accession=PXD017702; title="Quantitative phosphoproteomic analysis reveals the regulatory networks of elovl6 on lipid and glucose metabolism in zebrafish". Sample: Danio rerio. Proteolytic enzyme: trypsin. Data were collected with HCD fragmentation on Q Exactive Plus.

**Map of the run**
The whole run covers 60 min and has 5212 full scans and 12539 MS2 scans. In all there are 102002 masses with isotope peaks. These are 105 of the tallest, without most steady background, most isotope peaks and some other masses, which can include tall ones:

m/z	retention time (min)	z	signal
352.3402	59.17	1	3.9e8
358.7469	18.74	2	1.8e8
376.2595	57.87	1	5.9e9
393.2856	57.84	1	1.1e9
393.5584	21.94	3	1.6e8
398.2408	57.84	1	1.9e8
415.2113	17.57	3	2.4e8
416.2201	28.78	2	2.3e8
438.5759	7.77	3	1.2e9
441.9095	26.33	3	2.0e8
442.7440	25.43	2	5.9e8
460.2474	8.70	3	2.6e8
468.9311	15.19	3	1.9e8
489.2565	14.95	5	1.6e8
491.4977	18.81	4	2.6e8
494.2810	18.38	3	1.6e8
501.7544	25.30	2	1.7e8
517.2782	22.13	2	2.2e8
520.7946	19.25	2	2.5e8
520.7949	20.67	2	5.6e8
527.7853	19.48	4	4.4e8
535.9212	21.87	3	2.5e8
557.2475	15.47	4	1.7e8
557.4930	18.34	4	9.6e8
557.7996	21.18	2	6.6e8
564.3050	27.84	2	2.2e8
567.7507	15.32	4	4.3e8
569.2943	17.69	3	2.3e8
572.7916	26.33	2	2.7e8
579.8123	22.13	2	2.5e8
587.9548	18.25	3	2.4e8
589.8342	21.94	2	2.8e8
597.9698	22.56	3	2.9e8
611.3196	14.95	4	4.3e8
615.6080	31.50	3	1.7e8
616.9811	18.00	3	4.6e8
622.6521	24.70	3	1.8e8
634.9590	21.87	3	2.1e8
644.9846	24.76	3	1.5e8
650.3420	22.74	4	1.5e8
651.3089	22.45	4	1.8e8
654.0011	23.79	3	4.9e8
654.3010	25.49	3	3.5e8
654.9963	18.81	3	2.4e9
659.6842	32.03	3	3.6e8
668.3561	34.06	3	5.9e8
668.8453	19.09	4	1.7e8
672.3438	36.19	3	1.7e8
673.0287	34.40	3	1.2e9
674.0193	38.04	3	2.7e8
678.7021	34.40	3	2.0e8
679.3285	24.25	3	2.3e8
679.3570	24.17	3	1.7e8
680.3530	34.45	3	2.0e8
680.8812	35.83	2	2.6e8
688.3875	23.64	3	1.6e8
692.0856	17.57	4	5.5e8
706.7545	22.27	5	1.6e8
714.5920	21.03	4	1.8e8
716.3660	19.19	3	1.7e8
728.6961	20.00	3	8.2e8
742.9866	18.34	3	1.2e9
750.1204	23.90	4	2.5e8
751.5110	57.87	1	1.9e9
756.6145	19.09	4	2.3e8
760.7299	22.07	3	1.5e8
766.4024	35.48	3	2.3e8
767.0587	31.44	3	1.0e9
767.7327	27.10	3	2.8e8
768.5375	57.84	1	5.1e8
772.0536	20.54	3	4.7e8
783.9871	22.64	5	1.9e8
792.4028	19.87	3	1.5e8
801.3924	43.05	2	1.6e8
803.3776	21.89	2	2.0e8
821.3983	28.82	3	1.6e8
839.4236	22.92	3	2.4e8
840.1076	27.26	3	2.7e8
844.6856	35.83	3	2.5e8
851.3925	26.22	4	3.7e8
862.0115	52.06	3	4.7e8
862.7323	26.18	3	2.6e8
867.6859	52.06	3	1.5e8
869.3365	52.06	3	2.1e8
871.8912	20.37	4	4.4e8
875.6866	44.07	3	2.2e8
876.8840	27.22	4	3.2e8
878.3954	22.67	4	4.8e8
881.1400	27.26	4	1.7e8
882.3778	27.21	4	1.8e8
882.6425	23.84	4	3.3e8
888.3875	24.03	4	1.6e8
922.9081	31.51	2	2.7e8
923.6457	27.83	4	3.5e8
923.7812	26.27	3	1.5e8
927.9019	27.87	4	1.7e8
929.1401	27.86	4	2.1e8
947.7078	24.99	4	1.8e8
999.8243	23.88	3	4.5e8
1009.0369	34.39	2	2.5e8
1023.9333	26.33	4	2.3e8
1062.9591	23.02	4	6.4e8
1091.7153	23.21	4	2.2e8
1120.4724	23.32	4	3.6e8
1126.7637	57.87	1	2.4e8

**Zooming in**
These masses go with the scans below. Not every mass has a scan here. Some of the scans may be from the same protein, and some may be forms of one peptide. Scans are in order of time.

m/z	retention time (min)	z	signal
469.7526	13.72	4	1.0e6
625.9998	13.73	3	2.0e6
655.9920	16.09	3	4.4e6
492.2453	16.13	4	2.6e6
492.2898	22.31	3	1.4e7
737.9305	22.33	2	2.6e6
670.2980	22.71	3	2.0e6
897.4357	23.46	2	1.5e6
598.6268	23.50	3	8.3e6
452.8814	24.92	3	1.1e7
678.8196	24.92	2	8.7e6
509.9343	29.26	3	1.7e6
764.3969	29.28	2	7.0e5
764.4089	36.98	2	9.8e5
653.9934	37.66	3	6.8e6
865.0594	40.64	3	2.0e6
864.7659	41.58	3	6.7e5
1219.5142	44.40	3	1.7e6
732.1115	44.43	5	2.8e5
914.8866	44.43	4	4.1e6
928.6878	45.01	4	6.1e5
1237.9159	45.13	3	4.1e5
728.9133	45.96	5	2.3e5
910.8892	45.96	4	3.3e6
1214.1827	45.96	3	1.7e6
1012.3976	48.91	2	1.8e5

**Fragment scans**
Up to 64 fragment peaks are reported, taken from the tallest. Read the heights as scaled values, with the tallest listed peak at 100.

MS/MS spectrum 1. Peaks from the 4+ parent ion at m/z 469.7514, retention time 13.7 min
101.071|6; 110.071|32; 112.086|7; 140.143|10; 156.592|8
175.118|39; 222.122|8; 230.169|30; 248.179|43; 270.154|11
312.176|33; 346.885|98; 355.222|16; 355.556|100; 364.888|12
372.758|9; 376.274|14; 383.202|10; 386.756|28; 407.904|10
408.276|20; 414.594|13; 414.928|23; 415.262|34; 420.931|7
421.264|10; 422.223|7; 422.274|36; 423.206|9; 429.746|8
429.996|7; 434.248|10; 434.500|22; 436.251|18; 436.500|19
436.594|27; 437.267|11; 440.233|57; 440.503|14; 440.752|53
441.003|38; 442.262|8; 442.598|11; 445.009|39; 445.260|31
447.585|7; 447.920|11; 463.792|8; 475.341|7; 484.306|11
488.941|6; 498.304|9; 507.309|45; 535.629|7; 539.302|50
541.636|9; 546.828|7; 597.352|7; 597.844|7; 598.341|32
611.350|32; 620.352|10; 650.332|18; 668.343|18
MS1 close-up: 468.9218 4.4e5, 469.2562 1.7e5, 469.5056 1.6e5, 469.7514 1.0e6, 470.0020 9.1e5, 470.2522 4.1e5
Peaks accounted for:
175.118,y1
312.176,y2
156.592,y2²⁺
440.233,y3
539.302,y4
270.154,y4²⁺
668.343,y5
383.202,y6²⁺
386.756,b3²⁺
422.274,b4²⁺
422.223,y3-H2O
423.206,y3-NH3
650.332,y5-H2O
463.792,b5-H2O²⁺
507.309,b6-H3PO4²⁺
620.352,b8-H3PO4²⁺
101.071,imm(Q)
110.071,imm(H)
112.086,imm(R-NH3)
230.169,cleaved tag
Possible sequences:
#1 [TMT6plex]-K[TMT6plex]GQATS[Phospho]PEVQHR (tentative, 60%)
#2 [TMT6plex]-K[TMT6plex]GQAT[Phospho]SPEVQHR (speculative, 35%)
The doubt is over which residue is modified.

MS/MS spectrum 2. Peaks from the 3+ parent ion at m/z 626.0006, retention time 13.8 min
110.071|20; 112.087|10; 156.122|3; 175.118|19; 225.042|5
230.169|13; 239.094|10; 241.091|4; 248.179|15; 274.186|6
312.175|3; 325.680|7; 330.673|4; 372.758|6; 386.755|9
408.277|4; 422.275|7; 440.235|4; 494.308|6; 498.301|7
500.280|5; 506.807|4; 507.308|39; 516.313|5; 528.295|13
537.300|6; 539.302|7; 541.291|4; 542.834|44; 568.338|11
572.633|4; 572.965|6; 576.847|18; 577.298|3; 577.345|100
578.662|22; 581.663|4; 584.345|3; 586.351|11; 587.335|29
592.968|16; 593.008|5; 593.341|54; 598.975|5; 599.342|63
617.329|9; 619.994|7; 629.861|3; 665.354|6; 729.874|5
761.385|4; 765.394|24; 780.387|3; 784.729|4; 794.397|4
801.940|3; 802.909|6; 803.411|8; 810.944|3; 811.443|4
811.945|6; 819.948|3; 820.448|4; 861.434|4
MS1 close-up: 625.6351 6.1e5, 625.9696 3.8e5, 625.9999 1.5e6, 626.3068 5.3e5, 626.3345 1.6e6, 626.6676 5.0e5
Peaks accounted for:
175.118,y1
312.175,y2
440.235,y3
539.302,y4
765.394,y6
386.755,b3²⁺
422.275,b4²⁺
507.308,b6-H3PO4²⁺
593.341,precursor-H3PO4³⁺
619.994,precursor-H2O³⁺
110.071,imm(H)
112.087,imm(R-NH3)
230.169,cleaved tag
Possible sequences:
#1 [TMT6plex]-K[TMT6plex]GQATS[Phospho]PEVQHR (good, 95%)

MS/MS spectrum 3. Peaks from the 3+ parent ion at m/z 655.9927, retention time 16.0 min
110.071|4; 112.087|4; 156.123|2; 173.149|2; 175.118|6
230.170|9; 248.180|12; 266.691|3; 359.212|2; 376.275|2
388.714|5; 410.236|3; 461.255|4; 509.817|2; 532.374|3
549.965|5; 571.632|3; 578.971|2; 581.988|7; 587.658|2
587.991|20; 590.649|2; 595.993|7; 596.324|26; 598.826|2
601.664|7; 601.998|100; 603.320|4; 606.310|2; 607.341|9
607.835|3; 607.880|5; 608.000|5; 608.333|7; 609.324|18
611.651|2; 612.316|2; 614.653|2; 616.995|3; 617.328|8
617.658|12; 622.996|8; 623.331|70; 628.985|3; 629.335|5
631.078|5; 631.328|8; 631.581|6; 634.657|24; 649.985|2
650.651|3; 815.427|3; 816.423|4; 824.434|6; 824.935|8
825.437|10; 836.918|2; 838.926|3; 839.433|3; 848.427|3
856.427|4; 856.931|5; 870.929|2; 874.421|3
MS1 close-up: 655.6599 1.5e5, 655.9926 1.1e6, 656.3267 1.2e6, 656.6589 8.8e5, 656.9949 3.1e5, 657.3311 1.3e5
Peaks accounted for:
175.118,y1
532.374,y2
266.691,y2²⁺
359.212,b1
388.714,b5²⁺
623.331,precursor-H3PO4³⁺
634.657,precursor-CH4SO³⁺
649.985,precursor-H2O³⁺
112.087,imm(R-NH3)
230.170,cleaved tag
Possible sequences:
#1 [TMT6plex]-EGFGRQS[Phospho]M[Oxidation]SEK[TMT6plex]R (tentative, 45%)
#2 [TMT6plex]-EGFGRQSM[Oxidation]S[Phospho]EK[TMT6plex]R (tentative, 40%)
The doubt is over which residue is modified.

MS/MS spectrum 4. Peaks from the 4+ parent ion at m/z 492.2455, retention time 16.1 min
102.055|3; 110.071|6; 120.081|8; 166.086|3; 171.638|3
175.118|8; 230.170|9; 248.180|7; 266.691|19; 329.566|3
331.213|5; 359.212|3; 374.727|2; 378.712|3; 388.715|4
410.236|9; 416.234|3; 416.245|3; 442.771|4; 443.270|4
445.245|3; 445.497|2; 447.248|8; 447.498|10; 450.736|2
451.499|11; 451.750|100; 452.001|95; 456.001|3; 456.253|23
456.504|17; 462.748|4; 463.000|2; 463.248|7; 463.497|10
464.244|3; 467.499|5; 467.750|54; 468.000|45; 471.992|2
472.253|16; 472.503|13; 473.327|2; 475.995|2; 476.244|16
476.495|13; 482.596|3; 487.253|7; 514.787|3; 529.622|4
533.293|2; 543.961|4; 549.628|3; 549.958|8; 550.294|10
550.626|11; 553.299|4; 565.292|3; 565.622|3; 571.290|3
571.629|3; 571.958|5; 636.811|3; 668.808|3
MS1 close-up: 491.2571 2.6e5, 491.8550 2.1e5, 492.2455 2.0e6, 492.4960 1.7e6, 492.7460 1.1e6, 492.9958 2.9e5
Peaks accounted for:
175.118,y1
266.691,y2²⁺
331.213,y3²⁺
374.727,y4²⁺
359.212,b1
416.234,b2
388.715,b5²⁺
487.253,b7-H3PO4²⁺
668.808,b10-H3PO4²⁺
467.750,precursor-H3PO4⁴⁺
476.244,precursor-CH4SO⁴⁺
102.055,imm(E)
120.081,imm(F)
230.170,cleaved tag
468.000,precursor-H3PO4⁴⁺+i
476.495,precursor-CH4SO⁴⁺+i
Possible sequences:
#1 [TMT6plex]-EGFGRQS[Phospho]M[Oxidation]SEK[TMT6plex]R (good, 95%)

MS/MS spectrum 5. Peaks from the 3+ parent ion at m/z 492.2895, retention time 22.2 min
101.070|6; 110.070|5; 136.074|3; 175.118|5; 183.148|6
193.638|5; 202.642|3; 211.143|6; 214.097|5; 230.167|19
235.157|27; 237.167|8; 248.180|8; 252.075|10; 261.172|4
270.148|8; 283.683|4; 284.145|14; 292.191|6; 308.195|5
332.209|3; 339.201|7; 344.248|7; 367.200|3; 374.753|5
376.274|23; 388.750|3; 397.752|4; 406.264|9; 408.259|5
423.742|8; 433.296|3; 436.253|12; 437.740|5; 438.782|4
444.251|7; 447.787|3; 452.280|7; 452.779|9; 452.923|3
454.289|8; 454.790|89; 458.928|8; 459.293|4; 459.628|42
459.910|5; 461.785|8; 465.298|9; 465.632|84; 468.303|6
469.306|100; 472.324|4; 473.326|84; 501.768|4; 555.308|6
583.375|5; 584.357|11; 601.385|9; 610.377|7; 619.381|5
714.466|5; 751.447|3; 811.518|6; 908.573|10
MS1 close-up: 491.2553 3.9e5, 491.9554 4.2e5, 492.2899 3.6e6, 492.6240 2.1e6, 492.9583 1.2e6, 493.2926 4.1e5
Peaks accounted for:
376.274,y1
473.326,y2
237.167,y2²⁺
601.385,y3
714.466,y4
811.518,y5
406.264,y5²⁺
908.573,y6
454.790,y6²⁺
193.638,b1²⁺
284.145,b2²⁺
437.740,b5²⁺
501.768,b6²⁺
583.375,y3-H2O
584.357,y3-NH3
397.752,y5-NH3²⁺
469.306,b2-H3PO4
235.157,b2-H3PO4²⁺
283.683,b3-H3PO4²⁺
332.209,b4-H3PO4²⁺
388.750,b5-H3PO4²⁺
452.779,b6-H3PO4²⁺
459.628,precursor-H3PO4³⁺
183.148,internal PL-CO
211.143,internal PL
308.195,internal PPL
339.201,internal PLQ
436.253,internal PPLQ
101.070,imm(Q)
230.167,cleaved tag
Possible sequences:
#1 [TMT6plex]-RT[Phospho]PPLQPK[TMT6plex] (firm, 99%)

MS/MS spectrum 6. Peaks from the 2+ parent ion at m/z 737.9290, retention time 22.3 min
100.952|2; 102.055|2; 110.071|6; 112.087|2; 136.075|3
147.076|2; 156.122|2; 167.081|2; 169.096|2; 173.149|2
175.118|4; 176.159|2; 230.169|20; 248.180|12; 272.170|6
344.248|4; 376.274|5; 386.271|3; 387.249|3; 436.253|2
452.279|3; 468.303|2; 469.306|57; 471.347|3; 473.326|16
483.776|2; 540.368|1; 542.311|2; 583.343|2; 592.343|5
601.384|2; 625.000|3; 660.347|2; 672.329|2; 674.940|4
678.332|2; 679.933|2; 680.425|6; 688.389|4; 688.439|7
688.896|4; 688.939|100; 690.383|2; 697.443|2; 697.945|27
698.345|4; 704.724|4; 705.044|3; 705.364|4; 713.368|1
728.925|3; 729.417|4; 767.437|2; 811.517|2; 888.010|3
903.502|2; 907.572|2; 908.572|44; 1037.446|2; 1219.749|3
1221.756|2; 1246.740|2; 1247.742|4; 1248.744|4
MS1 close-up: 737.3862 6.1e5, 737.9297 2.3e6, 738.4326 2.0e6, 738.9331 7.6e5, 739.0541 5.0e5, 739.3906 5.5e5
The same neutral mass as scan 5, in a different charge state and at about the same time. The peaks in common include scan 5's y1, y2, y3, y5 and y6.
Peaks accounted for:
376.274,y1
473.326,y2
601.384,y3
811.517,y5
908.572,y6
386.271,b1
697.443,y4-NH3
469.306,b2-H3PO4
688.939,precursor-H3PO4²⁺
728.925,precursor-H2O²⁺
729.417,precursor-NH3²⁺
436.253,internal PPLQ
112.087,imm(R-NH3)
230.169,cleaved tag
Possible sequences:
#1 [TMT6plex]-RT[Phospho]PPLQPK[TMT6plex] (firm, 99%)

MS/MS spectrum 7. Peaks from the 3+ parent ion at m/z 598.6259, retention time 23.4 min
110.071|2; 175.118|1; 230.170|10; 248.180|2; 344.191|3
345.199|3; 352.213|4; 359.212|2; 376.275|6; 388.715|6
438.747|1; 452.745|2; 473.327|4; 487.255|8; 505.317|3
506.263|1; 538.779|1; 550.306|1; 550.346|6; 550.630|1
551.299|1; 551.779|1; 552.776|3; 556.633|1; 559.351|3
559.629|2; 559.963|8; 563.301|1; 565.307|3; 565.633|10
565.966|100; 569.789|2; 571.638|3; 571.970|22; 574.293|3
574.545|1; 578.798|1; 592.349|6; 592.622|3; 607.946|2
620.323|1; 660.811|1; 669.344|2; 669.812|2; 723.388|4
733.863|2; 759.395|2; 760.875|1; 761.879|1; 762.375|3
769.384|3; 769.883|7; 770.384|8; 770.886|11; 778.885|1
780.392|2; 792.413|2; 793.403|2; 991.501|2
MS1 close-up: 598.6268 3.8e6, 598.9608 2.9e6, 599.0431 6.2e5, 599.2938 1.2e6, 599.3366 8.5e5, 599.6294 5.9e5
Peaks accounted for:
376.275,y1
505.317,y2
592.349,y3
723.388,y4
359.212,b1
563.301,b3
620.323,b4
388.715,b5²⁺
452.745,b6²⁺
792.413,y5-H3PO4
669.344,y10-H3PO4²⁺
759.395,b5-NH3
487.255,b7-H3PO4²⁺
552.776,b8-H3PO4²⁺
660.811,b10-H3PO4²⁺
565.966,precursor-H3PO4³⁺
592.622,precursor-H2O³⁺
230.170,cleaved tag
Possible sequences:
#1 [TMT6plex]-EGFGRQS[Phospho]MSEK[TMT6plex] (firm, 99%)

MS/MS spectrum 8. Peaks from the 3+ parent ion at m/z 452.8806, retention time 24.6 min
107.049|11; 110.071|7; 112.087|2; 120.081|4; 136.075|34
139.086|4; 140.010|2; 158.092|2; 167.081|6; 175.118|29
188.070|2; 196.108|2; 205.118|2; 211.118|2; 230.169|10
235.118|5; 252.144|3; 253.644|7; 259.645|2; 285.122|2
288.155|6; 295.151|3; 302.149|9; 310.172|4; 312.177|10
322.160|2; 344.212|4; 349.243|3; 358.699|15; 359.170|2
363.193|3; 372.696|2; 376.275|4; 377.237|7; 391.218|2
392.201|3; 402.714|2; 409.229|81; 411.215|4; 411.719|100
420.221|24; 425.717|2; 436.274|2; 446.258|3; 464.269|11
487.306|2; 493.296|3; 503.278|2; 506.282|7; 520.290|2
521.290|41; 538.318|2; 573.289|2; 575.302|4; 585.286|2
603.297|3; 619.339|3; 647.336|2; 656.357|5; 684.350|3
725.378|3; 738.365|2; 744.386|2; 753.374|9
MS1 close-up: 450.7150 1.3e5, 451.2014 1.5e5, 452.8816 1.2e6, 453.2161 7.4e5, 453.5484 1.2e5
Peaks accounted for:
175.118,y1
312.177,y2
409.229,y3
205.118,y3²⁺
506.282,y4
253.644,y4²⁺
377.237,b1
464.269,b2
521.290,b3
684.350,b4
158.092,y1-NH3
295.151,y2-NH3
391.218,y3-H2O
392.201,y3-NH3
575.302,y5-H3PO4
288.155,y5-H3PO4²⁺
738.365,y6-H3PO4
446.258,b2-H2O
503.278,b3-H2O
753.374,b5-H3PO4
349.243,a1
436.274,a2
493.296,a3
656.357,a4
420.221,precursor-H3PO4³⁺
235.118,internal PH
110.071,imm(H)
112.087,imm(R-NH3)
120.081,imm(F)
136.075,imm(Y)
230.169,cleaved tag
Possible sequences:
#1 [TMT6plex]-FSGYS[Phospho]PPHR (firm, 99%)

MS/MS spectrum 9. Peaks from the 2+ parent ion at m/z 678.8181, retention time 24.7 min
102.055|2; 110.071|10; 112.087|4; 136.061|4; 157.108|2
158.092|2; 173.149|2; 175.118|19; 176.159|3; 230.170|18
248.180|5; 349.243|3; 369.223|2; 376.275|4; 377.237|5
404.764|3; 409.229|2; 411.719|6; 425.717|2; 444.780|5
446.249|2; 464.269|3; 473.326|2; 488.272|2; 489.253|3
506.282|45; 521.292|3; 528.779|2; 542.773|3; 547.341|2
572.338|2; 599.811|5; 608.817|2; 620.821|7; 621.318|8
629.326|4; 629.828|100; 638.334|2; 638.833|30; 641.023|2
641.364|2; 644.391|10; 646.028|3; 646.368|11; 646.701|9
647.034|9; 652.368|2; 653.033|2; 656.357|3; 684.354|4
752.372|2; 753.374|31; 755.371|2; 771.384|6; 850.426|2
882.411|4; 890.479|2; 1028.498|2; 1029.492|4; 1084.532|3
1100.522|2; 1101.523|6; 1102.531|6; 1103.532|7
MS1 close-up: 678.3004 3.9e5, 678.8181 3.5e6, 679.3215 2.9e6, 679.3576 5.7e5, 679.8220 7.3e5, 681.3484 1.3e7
The same neutral mass as scan 8, at another charge and at about the same time. The peaks in common include scan 8's b1, b2, b3, b4, y1, y3 and y4.
Peaks accounted for:
175.118,y1
409.229,y3
506.282,y4
377.237,b1
464.269,b2
521.292,b3
684.354,b4
157.108,y1-H2O
158.092,y1-NH3
488.272,y4-H2O
489.253,y4-NH3
882.411,y8-H3PO4
753.374,b5-H3PO4
850.426,b6-H3PO4
1084.532,b8-H3PO4
542.773,b8-H3PO4²⁺
349.243,a1
656.357,a4
629.828,precursor-H3PO4²⁺
110.071,imm(H)
112.087,imm(R-NH3)
230.170,cleaved tag
Possible sequences:
#1 [TMT6plex]-FSGYS[Phospho]PPHR (firm, 99%)

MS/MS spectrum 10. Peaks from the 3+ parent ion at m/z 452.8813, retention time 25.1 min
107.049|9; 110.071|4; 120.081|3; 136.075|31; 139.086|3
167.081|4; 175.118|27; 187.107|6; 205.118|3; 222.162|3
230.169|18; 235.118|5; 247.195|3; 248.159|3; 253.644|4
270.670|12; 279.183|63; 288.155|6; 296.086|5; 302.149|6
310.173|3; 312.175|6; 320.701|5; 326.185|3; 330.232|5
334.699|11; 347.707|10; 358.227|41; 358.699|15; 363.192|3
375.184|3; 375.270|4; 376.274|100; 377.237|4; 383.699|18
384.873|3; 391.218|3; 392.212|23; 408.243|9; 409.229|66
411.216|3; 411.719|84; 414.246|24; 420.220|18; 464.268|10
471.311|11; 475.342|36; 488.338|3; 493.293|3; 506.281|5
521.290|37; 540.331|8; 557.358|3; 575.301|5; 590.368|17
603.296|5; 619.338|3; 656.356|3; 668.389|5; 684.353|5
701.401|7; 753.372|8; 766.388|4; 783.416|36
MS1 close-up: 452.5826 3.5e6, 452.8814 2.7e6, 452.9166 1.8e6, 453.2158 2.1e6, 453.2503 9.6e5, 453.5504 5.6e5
The same neutral mass as scan 9, in a different charge state and at about the same time. The peaks in common include that scan's b1, b2, b3, b4, y1, y3 and y4.
Peaks accounted for:
175.118,y1
312.175,y2
409.229,y3
205.118,y3²⁺
506.281,y4
253.644,y4²⁺
377.237,b1
464.268,b2
521.290,b3
684.353,b4
391.218,y3-H2O
575.301,y5-H3PO4
288.155,y5-H3PO4²⁺
753.372,b5-H3PO4
493.293,a3
656.356,a4
420.220,precursor-H3PO4³⁺
110.071,imm(H)
120.081,imm(F)
136.075,imm(Y)
230.169,cleaved tag
Possible sequences:
#1 [TMT6plex]-FSGYS[Phospho]PPHR (firm, 99%)

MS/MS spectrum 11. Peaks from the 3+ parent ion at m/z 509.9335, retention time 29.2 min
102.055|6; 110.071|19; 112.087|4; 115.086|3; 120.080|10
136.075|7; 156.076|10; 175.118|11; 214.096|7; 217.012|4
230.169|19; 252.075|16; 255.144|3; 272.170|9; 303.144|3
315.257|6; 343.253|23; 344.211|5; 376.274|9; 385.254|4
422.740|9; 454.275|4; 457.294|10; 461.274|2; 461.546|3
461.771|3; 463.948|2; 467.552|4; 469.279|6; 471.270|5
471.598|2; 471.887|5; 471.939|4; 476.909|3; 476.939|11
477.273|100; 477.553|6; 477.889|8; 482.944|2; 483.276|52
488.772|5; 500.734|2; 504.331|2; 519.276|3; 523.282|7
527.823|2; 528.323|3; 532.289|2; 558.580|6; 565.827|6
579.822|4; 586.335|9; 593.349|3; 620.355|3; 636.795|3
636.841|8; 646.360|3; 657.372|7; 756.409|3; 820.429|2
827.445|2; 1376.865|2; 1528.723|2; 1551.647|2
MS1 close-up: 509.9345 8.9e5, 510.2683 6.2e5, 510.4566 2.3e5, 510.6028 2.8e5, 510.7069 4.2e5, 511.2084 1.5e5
Peaks accounted for:
175.118,y1
272.170,y2
385.254,y3
344.211,b1
457.294,b2
586.335,b3
657.372,b4
820.429,b5
488.772,b6²⁺
255.144,y2-NH3
454.275,y4-H3PO4
422.740,y7-H3PO4²⁺
523.282,b7-H3PO4²⁺
579.822,b8-H3PO4²⁺
477.273,precursor-H3PO4³⁺
102.055,imm(E)
112.087,imm(R-NH3)
136.075,imm(Y)
230.169,cleaved tag
Possible sequences:
#1 [TMT6plex]-NLEAYRS[Phospho]LPR (firm, 99%)

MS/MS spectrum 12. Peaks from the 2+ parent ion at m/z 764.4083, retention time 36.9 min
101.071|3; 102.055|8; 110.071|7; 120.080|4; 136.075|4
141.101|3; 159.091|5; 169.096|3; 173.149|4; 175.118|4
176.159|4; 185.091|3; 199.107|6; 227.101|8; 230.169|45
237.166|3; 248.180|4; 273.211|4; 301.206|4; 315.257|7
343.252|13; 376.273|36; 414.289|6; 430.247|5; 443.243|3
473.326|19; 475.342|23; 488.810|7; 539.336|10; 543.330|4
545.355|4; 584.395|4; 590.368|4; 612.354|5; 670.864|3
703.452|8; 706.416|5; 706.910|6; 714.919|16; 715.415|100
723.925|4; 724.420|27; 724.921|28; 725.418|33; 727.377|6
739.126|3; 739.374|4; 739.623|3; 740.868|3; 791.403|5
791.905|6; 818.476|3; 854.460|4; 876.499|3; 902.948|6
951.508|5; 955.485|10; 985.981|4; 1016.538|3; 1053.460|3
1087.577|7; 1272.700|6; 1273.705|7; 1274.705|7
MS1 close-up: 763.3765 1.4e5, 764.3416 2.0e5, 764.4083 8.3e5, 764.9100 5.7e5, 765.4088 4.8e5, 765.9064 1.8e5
Peaks accounted for:
376.273,y1
475.342,y2
590.368,y3
703.452,y4
818.476,y5
343.252,b1
414.289,b2
543.330,b3
1053.460,b7
1016.538,y7-H3PO4
1087.577,y8-H3PO4
612.354,b4-H3PO4
727.377,b5-H3PO4
955.485,b7-H3PO4
315.257,a1
715.415,precursor-H3PO4²⁺
102.055,imm(E)
230.169,cleaved tag
Possible sequences:
#1 [TMT6plex]-IAES[Phospho]DIDVK[TMT6plex] (firm, 99%)

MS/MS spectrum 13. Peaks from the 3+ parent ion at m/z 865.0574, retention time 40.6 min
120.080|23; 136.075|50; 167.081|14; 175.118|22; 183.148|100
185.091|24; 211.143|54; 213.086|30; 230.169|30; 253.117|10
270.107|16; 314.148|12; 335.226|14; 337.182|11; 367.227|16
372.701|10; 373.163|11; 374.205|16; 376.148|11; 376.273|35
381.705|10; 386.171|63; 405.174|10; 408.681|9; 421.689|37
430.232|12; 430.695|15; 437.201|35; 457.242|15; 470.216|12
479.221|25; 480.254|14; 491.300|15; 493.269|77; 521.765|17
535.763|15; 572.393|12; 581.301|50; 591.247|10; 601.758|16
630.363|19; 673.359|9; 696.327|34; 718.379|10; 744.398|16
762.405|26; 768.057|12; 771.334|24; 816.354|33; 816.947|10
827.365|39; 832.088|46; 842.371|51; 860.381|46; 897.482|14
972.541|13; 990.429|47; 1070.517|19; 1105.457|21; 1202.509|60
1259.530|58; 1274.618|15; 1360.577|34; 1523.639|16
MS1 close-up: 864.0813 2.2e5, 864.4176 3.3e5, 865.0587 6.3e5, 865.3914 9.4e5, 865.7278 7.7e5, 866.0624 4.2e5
Peaks accounted for:
175.118,y1
480.254,y4
581.301,y5
696.327,y6
827.365,y7
990.429,y8
1105.457,y9
1202.509,y10
601.758,y10²⁺
1259.530,y11
1360.577,y12
1523.639,y13
367.227,b1
591.247,b3
860.381,b6
430.695,b6²⁺
479.221,b7²⁺
1070.517,b8
535.763,b8²⁺
493.269,b3-H3PO4
771.334,b5-H2O
386.171,b5-H2O²⁺
762.405,b6-H3PO4
842.371,b6-H2O
381.705,b6-H3PO4²⁺
421.689,b6-H2O²⁺
430.232,b7-H3PO4²⁺
470.216,b7-H2O²⁺
972.541,b8-H3PO4
183.148,internal PI-CO
185.091,internal PD-CO
211.143,internal PI
213.086,internal PD
270.107,internal GPD
374.205,internal PIY
376.148,internal PDY
120.080,imm(F)
136.075,imm(Y)
230.169,cleaved tag
Possible sequences:
#1 [TMT6plex]-HGS[Phospho]PTAPIYTGPDYMDTSAFR (firm, 99%)

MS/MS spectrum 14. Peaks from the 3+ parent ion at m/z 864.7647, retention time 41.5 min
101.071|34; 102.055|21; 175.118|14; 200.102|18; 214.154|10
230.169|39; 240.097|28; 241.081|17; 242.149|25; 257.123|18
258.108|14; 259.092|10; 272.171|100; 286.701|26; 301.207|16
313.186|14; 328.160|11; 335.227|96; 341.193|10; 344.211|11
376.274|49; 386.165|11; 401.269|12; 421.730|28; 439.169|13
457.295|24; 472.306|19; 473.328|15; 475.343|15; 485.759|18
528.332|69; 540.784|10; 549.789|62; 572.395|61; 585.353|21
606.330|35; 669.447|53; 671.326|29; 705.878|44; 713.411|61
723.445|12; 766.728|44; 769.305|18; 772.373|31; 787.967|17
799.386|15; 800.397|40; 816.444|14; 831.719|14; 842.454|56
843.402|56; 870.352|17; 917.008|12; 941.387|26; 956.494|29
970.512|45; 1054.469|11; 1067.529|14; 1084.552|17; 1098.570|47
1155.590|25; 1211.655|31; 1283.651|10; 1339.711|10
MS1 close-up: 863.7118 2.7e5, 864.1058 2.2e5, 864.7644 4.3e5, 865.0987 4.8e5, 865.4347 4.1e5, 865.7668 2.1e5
Peaks accounted for:
175.118,y1
272.171,y2
439.169,y3
769.305,y6
870.352,y7
941.387,y8
1054.469,y9
344.211,b1
457.295,b2
528.332,b3
585.353,b4
713.411,b5
842.454,b6
970.512,b7
1098.570,b8
1211.655,b9
1339.711,b10
341.193,y3-H3PO4
671.326,y6-H3PO4
772.373,y7-H3PO4
956.494,y9-H3PO4
1084.552,y10-H3PO4
1155.590,y11-H3PO4
1283.651,y12-H3PO4
200.102,internal QA
214.154,internal QL-CO
240.097,internal QE-H2O
242.149,internal QL
257.123,internal QQ
258.108,internal QE
313.186,internal LQA
328.160,internal QAQ
386.165,internal QEQ
101.071,imm(Q)
102.055,imm(E)
230.169,cleaved tag
Possible sequences:
#1 [TMT6plex]-NLAGQEQQLQAQIATGC[Carbamidomethyl]LS[Phospho]PR (firm, 99%)

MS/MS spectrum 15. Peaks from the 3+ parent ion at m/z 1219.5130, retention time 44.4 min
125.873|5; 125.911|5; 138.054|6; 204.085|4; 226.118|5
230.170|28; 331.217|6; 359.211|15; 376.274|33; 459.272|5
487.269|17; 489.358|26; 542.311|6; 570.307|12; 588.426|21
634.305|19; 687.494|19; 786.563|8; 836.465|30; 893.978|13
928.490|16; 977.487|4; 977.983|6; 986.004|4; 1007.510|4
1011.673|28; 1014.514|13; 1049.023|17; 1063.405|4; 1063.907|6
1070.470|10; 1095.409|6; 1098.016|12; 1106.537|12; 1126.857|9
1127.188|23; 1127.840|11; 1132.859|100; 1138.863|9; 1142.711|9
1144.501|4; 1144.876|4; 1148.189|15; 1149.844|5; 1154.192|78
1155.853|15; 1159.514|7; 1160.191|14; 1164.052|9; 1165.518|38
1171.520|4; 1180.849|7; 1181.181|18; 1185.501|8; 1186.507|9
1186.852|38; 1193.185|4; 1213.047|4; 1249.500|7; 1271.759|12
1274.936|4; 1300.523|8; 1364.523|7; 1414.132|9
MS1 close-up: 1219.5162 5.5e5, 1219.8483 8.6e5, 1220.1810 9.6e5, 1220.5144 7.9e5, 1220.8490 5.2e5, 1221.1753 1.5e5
Peaks accounted for:
376.274,y1
489.358,y2
588.426,y3
687.494,y4
786.563,y5
1011.673,y7
1142.711,y8
1271.759,y9
836.465,y12²⁺
893.978,y13²⁺
359.211,b1
487.269,b2
634.305,b3
1249.500,b8
1364.523,b9
928.490,y14-H3PO4²⁺
986.004,y15-H3PO4²⁺
1014.514,y16-H3PO4²⁺
1098.016,y17-H3PO4²⁺
1213.047,y19-H3PO4²⁺
570.307,b3-CH4SO
1070.470,b7-CH4SO
1185.501,b8-CH4SO
1300.523,b9-CH4SO
1126.857,b16-H2O²⁺
331.217,a1
459.272,a2
1186.852,precursor-H3PO4³⁺
226.118,internal PQ
230.170,cleaved tag
1186.507,b8-CH4SO+i
Possible sequences:
#1 [TMT6plex]-EQM[Oxidation]PQC[Carbamidomethyl]DDDS[Phospho]GDS[Phospho]DREDEMPQVVVLK[TMT6plex] (firm, 99%)

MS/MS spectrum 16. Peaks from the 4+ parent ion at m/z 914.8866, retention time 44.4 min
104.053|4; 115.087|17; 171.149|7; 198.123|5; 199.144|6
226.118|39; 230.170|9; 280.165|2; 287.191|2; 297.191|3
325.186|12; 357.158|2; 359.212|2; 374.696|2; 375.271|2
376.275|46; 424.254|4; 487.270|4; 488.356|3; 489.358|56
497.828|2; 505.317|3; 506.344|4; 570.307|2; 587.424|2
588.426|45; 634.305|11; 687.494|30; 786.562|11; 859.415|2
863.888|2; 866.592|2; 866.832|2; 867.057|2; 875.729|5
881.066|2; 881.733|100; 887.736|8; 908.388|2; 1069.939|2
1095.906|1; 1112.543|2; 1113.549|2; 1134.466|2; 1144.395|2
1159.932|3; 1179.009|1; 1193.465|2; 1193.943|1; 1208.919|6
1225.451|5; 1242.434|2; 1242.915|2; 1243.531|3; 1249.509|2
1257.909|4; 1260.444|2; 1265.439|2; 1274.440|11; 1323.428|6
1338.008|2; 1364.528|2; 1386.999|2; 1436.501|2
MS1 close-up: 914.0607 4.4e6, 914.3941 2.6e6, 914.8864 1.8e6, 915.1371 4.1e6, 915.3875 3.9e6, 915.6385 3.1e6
The same neutral mass as scan 15, in a different charge state and at about the same time. Recurring here: that scan's b3, b8, b9, y1, y2, y3, y4 and y5.
Peaks accounted for:
376.275,y1
489.358,y2
588.426,y3
687.494,y4
786.562,y5
506.344,y7²⁺
359.212,b1
487.270,b2
634.305,b3
859.415,b5
1134.466,b7
1249.509,b8
1364.528,b9
1257.909,b18²⁺
1323.428,b19²⁺
497.828,y7-NH3²⁺
570.307,b3-CH4SO
1144.395,b17-H3PO4²⁺
1208.919,b18-H3PO4²⁺
1274.440,b19-H3PO4²⁺
1386.999,b21-H3PO4²⁺
171.149,internal VV-CO
198.123,internal PQ-CO
199.144,internal VV
226.118,internal PQ
325.186,internal PQV
357.158,internal MPQ
424.254,internal PQVV
104.053,imm(M)
230.170,cleaved tag
Possible sequences:
#1 [TMT6plex]-EQM[Oxidation]PQC[Carbamidomethyl]DDDS[Phospho]GDS[Phospho]DREDEMPQVVVLK[TMT6plex] (firm, 99%)

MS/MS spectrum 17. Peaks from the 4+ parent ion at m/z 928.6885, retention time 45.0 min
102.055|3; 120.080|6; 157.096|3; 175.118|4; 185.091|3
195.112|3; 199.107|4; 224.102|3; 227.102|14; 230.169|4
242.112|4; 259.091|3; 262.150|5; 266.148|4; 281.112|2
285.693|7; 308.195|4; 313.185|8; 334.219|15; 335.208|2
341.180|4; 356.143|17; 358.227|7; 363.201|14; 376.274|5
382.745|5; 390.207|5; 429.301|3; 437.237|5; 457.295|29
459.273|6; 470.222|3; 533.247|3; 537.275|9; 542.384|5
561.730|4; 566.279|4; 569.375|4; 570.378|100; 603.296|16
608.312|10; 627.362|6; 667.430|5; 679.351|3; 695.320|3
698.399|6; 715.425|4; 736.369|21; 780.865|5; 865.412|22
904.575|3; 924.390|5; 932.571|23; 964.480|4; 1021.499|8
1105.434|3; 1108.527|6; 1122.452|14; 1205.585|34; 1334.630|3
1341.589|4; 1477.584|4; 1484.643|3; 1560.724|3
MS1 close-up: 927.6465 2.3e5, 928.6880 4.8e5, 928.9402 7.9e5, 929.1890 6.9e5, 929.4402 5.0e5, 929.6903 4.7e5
Peaks accounted for:
175.118,y1
262.150,y2
390.207,y3
537.275,y4
608.312,y5
679.351,y6
736.369,y7
865.412,y8
964.480,y9
1021.499,y10
1108.527,y11
1205.585,y12
603.296,y12²⁺
1334.630,y13
1560.724,y15
780.865,y15²⁺
358.227,b1
457.295,b2
570.378,b3
667.430,b4
932.571,b7
1341.589,y25-H3PO4²⁺
429.301,a2
542.384,a3
904.575,a7
157.096,internal GV
185.091,internal PS
195.112,internal PP
199.107,internal EP-CO
224.102,internal PSG-H2O
227.102,internal EP
242.112,internal PSG
259.091,internal EE
266.148,internal PPA
308.195,internal IPP
341.180,internal PSGV
356.143,internal EPE
363.201,internal PPPA
437.237,internal PPIE
470.222,internal PSGVE
566.279,internal PPIEE
695.320,internal PPIEEE
102.055,imm(E)
120.080,imm(F)
230.169,cleaved tag
Possible sequences:
#1 [TMT6plex]-QVIPPPAPPIEEENDS[Phospho]EPEEPSGVEGAAFQSR (firm, 99%)

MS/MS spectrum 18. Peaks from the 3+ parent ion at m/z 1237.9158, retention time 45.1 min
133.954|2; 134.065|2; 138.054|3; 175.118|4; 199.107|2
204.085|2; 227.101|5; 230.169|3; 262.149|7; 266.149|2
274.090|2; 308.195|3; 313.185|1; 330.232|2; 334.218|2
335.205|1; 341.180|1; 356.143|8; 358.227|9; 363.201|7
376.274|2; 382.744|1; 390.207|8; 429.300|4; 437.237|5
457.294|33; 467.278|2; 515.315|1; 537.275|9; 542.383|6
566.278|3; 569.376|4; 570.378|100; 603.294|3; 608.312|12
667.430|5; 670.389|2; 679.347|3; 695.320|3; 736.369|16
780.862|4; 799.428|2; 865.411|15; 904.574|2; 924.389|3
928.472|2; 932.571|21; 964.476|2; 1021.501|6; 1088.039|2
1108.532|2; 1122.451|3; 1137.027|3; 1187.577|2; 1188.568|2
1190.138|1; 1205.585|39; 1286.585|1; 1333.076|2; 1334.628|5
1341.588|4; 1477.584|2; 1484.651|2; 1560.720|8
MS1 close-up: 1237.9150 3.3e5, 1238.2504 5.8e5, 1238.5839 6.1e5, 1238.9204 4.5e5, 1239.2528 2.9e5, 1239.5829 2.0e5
The same neutral mass as scan 17, in a different charge state and at about the same time. Shared peaks include scan 17's y9, y10, y11, y12, y12²⁺, y13, y15 and y15²⁺.
Peaks accounted for:
175.118,y1
262.149,y2
390.207,y3
537.275,y4
608.312,y5
679.347,y6
736.369,y7
865.411,y8
964.476,y9
1021.501,y10
1108.532,y11
1205.585,y12
603.294,y12²⁺
1334.628,y13
1560.720,y15
780.862,y15²⁺
358.227,b1
457.294,b2
570.378,b3
667.430,b4
932.571,b7
1187.577,y12-H2O
1188.568,y12-NH3
1341.588,y25-H3PO4²⁺
330.232,a1
429.300,a2
542.383,a3
904.574,a7
199.107,internal EP-CO
227.101,internal EP
266.149,internal PPA
308.195,internal IPP
341.180,internal PSGV
356.143,internal EPE
363.201,internal PPPA
437.237,internal PPIE
566.278,internal PPIEE
695.320,internal PPIEEE
230.169,cleaved tag
Possible sequences:
#1 [TMT6plex]-QVIPPPAPPIEEENDS[Phospho]EPEEPSGVEGAAFQSR (firm, 99%)

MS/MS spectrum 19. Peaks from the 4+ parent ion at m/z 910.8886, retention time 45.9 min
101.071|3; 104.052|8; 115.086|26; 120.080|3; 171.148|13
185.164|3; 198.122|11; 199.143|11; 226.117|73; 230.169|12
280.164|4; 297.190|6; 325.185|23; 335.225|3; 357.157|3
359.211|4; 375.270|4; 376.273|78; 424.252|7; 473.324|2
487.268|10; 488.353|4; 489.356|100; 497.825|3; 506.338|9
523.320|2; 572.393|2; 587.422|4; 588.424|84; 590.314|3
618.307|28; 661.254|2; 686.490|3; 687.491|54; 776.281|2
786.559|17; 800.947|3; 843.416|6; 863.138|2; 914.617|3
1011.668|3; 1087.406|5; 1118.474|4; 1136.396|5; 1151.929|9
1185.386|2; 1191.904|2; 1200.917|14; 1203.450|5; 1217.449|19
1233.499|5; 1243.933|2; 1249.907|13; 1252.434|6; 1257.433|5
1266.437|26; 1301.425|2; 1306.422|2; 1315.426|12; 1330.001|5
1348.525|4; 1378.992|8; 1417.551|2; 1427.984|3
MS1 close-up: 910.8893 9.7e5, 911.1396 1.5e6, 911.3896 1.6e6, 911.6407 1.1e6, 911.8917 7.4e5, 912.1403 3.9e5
Compared with scan 15, this peptide measures about 15.99 Da lighter. Shared peaks include that scan's b1, b2, y1, y2, y3, y4, y5 and y7. Moved by the same mass: that scan's b3 to 618.307, b8 to 1233.499, b9 to 1348.525.
Peaks accounted for:
376.273,y1
489.356,y2
588.424,y3
687.491,y4
786.559,y5
914.617,y6
1011.668,y7
506.338,y7²⁺
359.211,b1
487.268,b2
618.307,b3
843.416,b5
1118.474,b7
1233.499,b8
1348.525,b9
1185.386,b17²⁺
1249.907,b18²⁺
1315.426,b19²⁺
1427.984,b21²⁺
497.825,y7-NH3²⁺
1417.551,b10-H3PO4
1136.396,b17-H3PO4²⁺
1200.917,b18-H3PO4²⁺
1266.437,b19-H3PO4²⁺
1306.422,b19-H2O²⁺
1378.992,b21-H3PO4²⁺
590.314,a3
171.148,internal VV-CO
198.122,internal PQ-CO
199.143,internal VV
226.117,internal PQ
325.185,internal PQV
357.157,internal QMP
424.252,internal PQVV
523.320,internal PQVVV
101.071,imm(Q)
104.052,imm(M)
230.169,cleaved tag
Possible sequences:
#1 [TMT6plex]-EQMPQC[Carbamidomethyl]DDDS[Phospho]GDS[Phospho]DREDEMPQVVVLK[TMT6plex] (firm, 99%)

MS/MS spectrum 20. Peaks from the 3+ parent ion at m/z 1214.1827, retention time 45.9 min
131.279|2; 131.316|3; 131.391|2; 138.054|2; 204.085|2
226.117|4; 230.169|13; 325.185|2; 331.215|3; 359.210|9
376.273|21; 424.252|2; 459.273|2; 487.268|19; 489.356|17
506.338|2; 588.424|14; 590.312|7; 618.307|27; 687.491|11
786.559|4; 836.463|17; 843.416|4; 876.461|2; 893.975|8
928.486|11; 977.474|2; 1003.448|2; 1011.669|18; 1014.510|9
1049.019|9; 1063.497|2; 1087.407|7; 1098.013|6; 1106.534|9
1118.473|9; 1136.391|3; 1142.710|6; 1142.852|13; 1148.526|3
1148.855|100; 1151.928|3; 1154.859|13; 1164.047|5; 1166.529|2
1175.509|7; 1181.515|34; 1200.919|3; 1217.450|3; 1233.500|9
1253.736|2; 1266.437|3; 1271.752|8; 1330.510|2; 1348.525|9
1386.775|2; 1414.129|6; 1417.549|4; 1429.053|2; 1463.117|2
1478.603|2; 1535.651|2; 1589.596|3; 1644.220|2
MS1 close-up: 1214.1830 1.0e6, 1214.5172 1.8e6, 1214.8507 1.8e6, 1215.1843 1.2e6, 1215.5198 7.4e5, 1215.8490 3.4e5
The same neutral mass as scan 19, at another charge and at about the same time. Recurring here: scan 19's b9, y1, y2, y3, y4, y5, y7 and y7²⁺.
Peaks accounted for:
376.273,y1
489.356,y2
588.424,y3
687.491,y4
786.559,y5
1011.669,y7
506.338,y7²⁺
1142.710,y8
1271.752,y9
1386.775,y10
836.463,y12²⁺
893.975,y13²⁺
977.474,y14²⁺
1063.497,y16²⁺
359.210,b1
487.268,b2
618.307,b3
843.416,b5
1003.448,b6
1118.473,b7
1233.500,b8
1348.525,b9
1253.736,y9-H2O
928.486,y14-H3PO4²⁺
1014.510,y16-H3PO4²⁺
1098.013,y17-H3PO4²⁺
1463.117,y23-H3PO4²⁺
1330.510,b9-H2O
1417.549,b10-H3PO4
1589.596,b12-H3PO4
1136.391,b17-H3PO4²⁺
1200.919,b18-H3PO4²⁺
1266.437,b19-H3PO4²⁺
331.215,a1
459.273,a2
590.312,a3
1181.515,precursor-H3PO4³⁺
226.117,internal PQ
325.185,internal PQV
424.252,internal PQVV
230.169,cleaved tag
Possible sequences:
#1 [TMT6plex]-EQMPQC[Carbamidomethyl]DDDS[Phospho]GDS[Phospho]DREDEMPQVVVLK[TMT6plex] (firm, 99%)

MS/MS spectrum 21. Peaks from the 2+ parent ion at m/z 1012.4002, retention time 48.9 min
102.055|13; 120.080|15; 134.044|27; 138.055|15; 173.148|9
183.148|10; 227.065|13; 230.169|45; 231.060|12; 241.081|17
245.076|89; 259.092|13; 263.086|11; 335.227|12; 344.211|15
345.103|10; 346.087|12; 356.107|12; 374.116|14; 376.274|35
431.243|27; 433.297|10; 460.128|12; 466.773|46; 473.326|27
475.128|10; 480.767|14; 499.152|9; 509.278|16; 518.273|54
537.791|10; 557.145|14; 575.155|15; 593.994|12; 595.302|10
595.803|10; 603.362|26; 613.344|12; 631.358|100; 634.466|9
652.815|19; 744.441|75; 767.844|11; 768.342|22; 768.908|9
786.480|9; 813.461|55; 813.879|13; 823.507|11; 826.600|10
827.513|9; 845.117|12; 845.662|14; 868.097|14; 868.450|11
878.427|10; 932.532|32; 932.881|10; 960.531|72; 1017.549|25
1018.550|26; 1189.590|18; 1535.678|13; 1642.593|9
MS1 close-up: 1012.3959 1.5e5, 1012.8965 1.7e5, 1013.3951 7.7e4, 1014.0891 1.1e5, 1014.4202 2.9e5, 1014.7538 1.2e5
Peaks accounted for:
134.044,y1
263.086,y2
344.211,b1
431.243,b2
518.273,b3
631.358,b4
744.441,b5
245.076,y2-H2O
374.116,y3-H2O
613.344,b4-H2O
813.461,b6-H3PO4
960.531,b7-H3PO4
1017.549,b8-H3PO4
1189.590,b10-H3PO4
603.362,a4
231.060,internal DD
241.081,internal EE-H2O
259.092,internal EE
345.103,internal GGDD
346.087,internal DDD
475.128,internal DDDE
102.055,imm(E)
120.080,imm(F)
230.169,cleaved tag
1018.550,b8-H3PO4+i
Possible sequences:
#1 [TMT6plex]-NSSLLS[Phospho]FGGDDDDEED (firm, 99%)

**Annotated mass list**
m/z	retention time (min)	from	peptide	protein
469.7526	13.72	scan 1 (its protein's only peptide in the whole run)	[TMT6plex]-K[TMT6plex]GQATS[Phospho]PEVQHR (site uncertain)	parp9 (rests on one peptide)
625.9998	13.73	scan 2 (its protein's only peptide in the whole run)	[TMT6plex]-K[TMT6plex]GQATS[Phospho]PEVQHR	parp9 (rests on one peptide)
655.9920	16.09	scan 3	[TMT6plex]-EGFGRQS[Phospho]M[Oxidation]SEK[TMT6plex]R (site uncertain)	pard3aa
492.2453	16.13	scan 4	[TMT6plex]-EGFGRQS[Phospho]M[Oxidation]SEK[TMT6plex]R	pard3aa
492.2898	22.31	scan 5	[TMT6plex]-RT[Phospho]PPLQPK[TMT6plex]	plekha7b
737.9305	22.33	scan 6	[TMT6plex]-RT[Phospho]PPLQPK[TMT6plex]	plekha7b
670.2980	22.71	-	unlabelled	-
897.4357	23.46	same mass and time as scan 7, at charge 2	[TMT6plex]-EGFGRQS[Phospho]MSEK[TMT6plex]	pard3aa
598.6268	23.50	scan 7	[TMT6plex]-EGFGRQS[Phospho]MSEK[TMT6plex]	pard3aa
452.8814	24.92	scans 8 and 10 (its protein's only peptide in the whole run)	[TMT6plex]-FSGYS[Phospho]PPHR	si:dkeyp-84f3.9 (rests on one peptide)
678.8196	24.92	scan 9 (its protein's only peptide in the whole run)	[TMT6plex]-FSGYS[Phospho]PPHR	si:dkeyp-84f3.9 (rests on one peptide)
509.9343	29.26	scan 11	[TMT6plex]-NLEAYRS[Phospho]LPR	pard3aa
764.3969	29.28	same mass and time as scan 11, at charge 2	[TMT6plex]-NLEAYRS[Phospho]LPR	pard3aa
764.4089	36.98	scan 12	[TMT6plex]-IAES[Phospho]DIDVK[TMT6plex]	plekha7b
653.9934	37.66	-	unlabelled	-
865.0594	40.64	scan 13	[TMT6plex]-HGS[Phospho]PTAPIYTGPDYMDTSAFR	plekha7b
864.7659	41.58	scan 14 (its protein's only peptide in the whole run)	[TMT6plex]-NLAGQEQQLQAQIATGC[Carbamidomethyl]LS[Phospho]PR	dcp1b (rests on one peptide)
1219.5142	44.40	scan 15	[TMT6plex]-EQM[Oxidation]PQC[Carbamidomethyl]DDDS[Phospho]GDS[Phospho]DREDEMPQVVVLK[TMT6plex]	wu:fa20b03
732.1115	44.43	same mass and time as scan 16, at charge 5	[TMT6plex]-EQM[Oxidation]PQC[Carbamidomethyl]DDDS[Phospho]GDS[Phospho]DREDEMPQVVVLK[TMT6plex]	wu:fa20b03
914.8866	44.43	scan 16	[TMT6plex]-EQM[Oxidation]PQC[Carbamidomethyl]DDDS[Phospho]GDS[Phospho]DREDEMPQVVVLK[TMT6plex]	wu:fa20b03
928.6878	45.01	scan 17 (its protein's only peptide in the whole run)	[TMT6plex]-QVIPPPAPPIEEENDS[Phospho]EPEEPSGVEGAAFQSR	kdm1a (rests on one peptide)
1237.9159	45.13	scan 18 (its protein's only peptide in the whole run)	[TMT6plex]-QVIPPPAPPIEEENDS[Phospho]EPEEPSGVEGAAFQSR	kdm1a (rests on one peptide)
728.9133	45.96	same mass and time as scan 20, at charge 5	[TMT6plex]-EQMPQC[Carbamidomethyl]DDDS[Phospho]GDS[Phospho]DREDEMPQVVVLK[TMT6plex]	wu:fa20b03
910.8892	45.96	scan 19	[TMT6plex]-EQMPQC[Carbamidomethyl]DDDS[Phospho]GDS[Phospho]DREDEMPQVVVLK[TMT6plex]	wu:fa20b03
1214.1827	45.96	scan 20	[TMT6plex]-EQMPQC[Carbamidomethyl]DDDS[Phospho]GDS[Phospho]DREDEMPQVVVLK[TMT6plex]	wu:fa20b03
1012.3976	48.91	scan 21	[TMT6plex]-NSSLLS[Phospho]FGGDDDDEED	wu:fa20b03

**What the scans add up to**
- Scans 3, 4, 7 and 11: 3 peptides of Partitioning defective 3 homolog isoform X1 (pard3aa, A0AC58ITA6). These scans cover residues 194-203 and 788-799 of its 1337 residues.
- Scans 5, 6, 12 and 13: 3 peptides of Pleckstrin homology domain-containing family A member 7 isoform X1 (plekha7b, A0AB32TVT3). These scans cover residues 447-454, 526-546 and 740-748 of its 1370 residues.
- Scans 15, 16, 19, 20 and 21: 2 peptides of Uncharacterized protein KIAA1143 homolog (wu:fa20b03, F1Q4N6). These scans cover residues 38-63 and 136-151 of its 151 residues.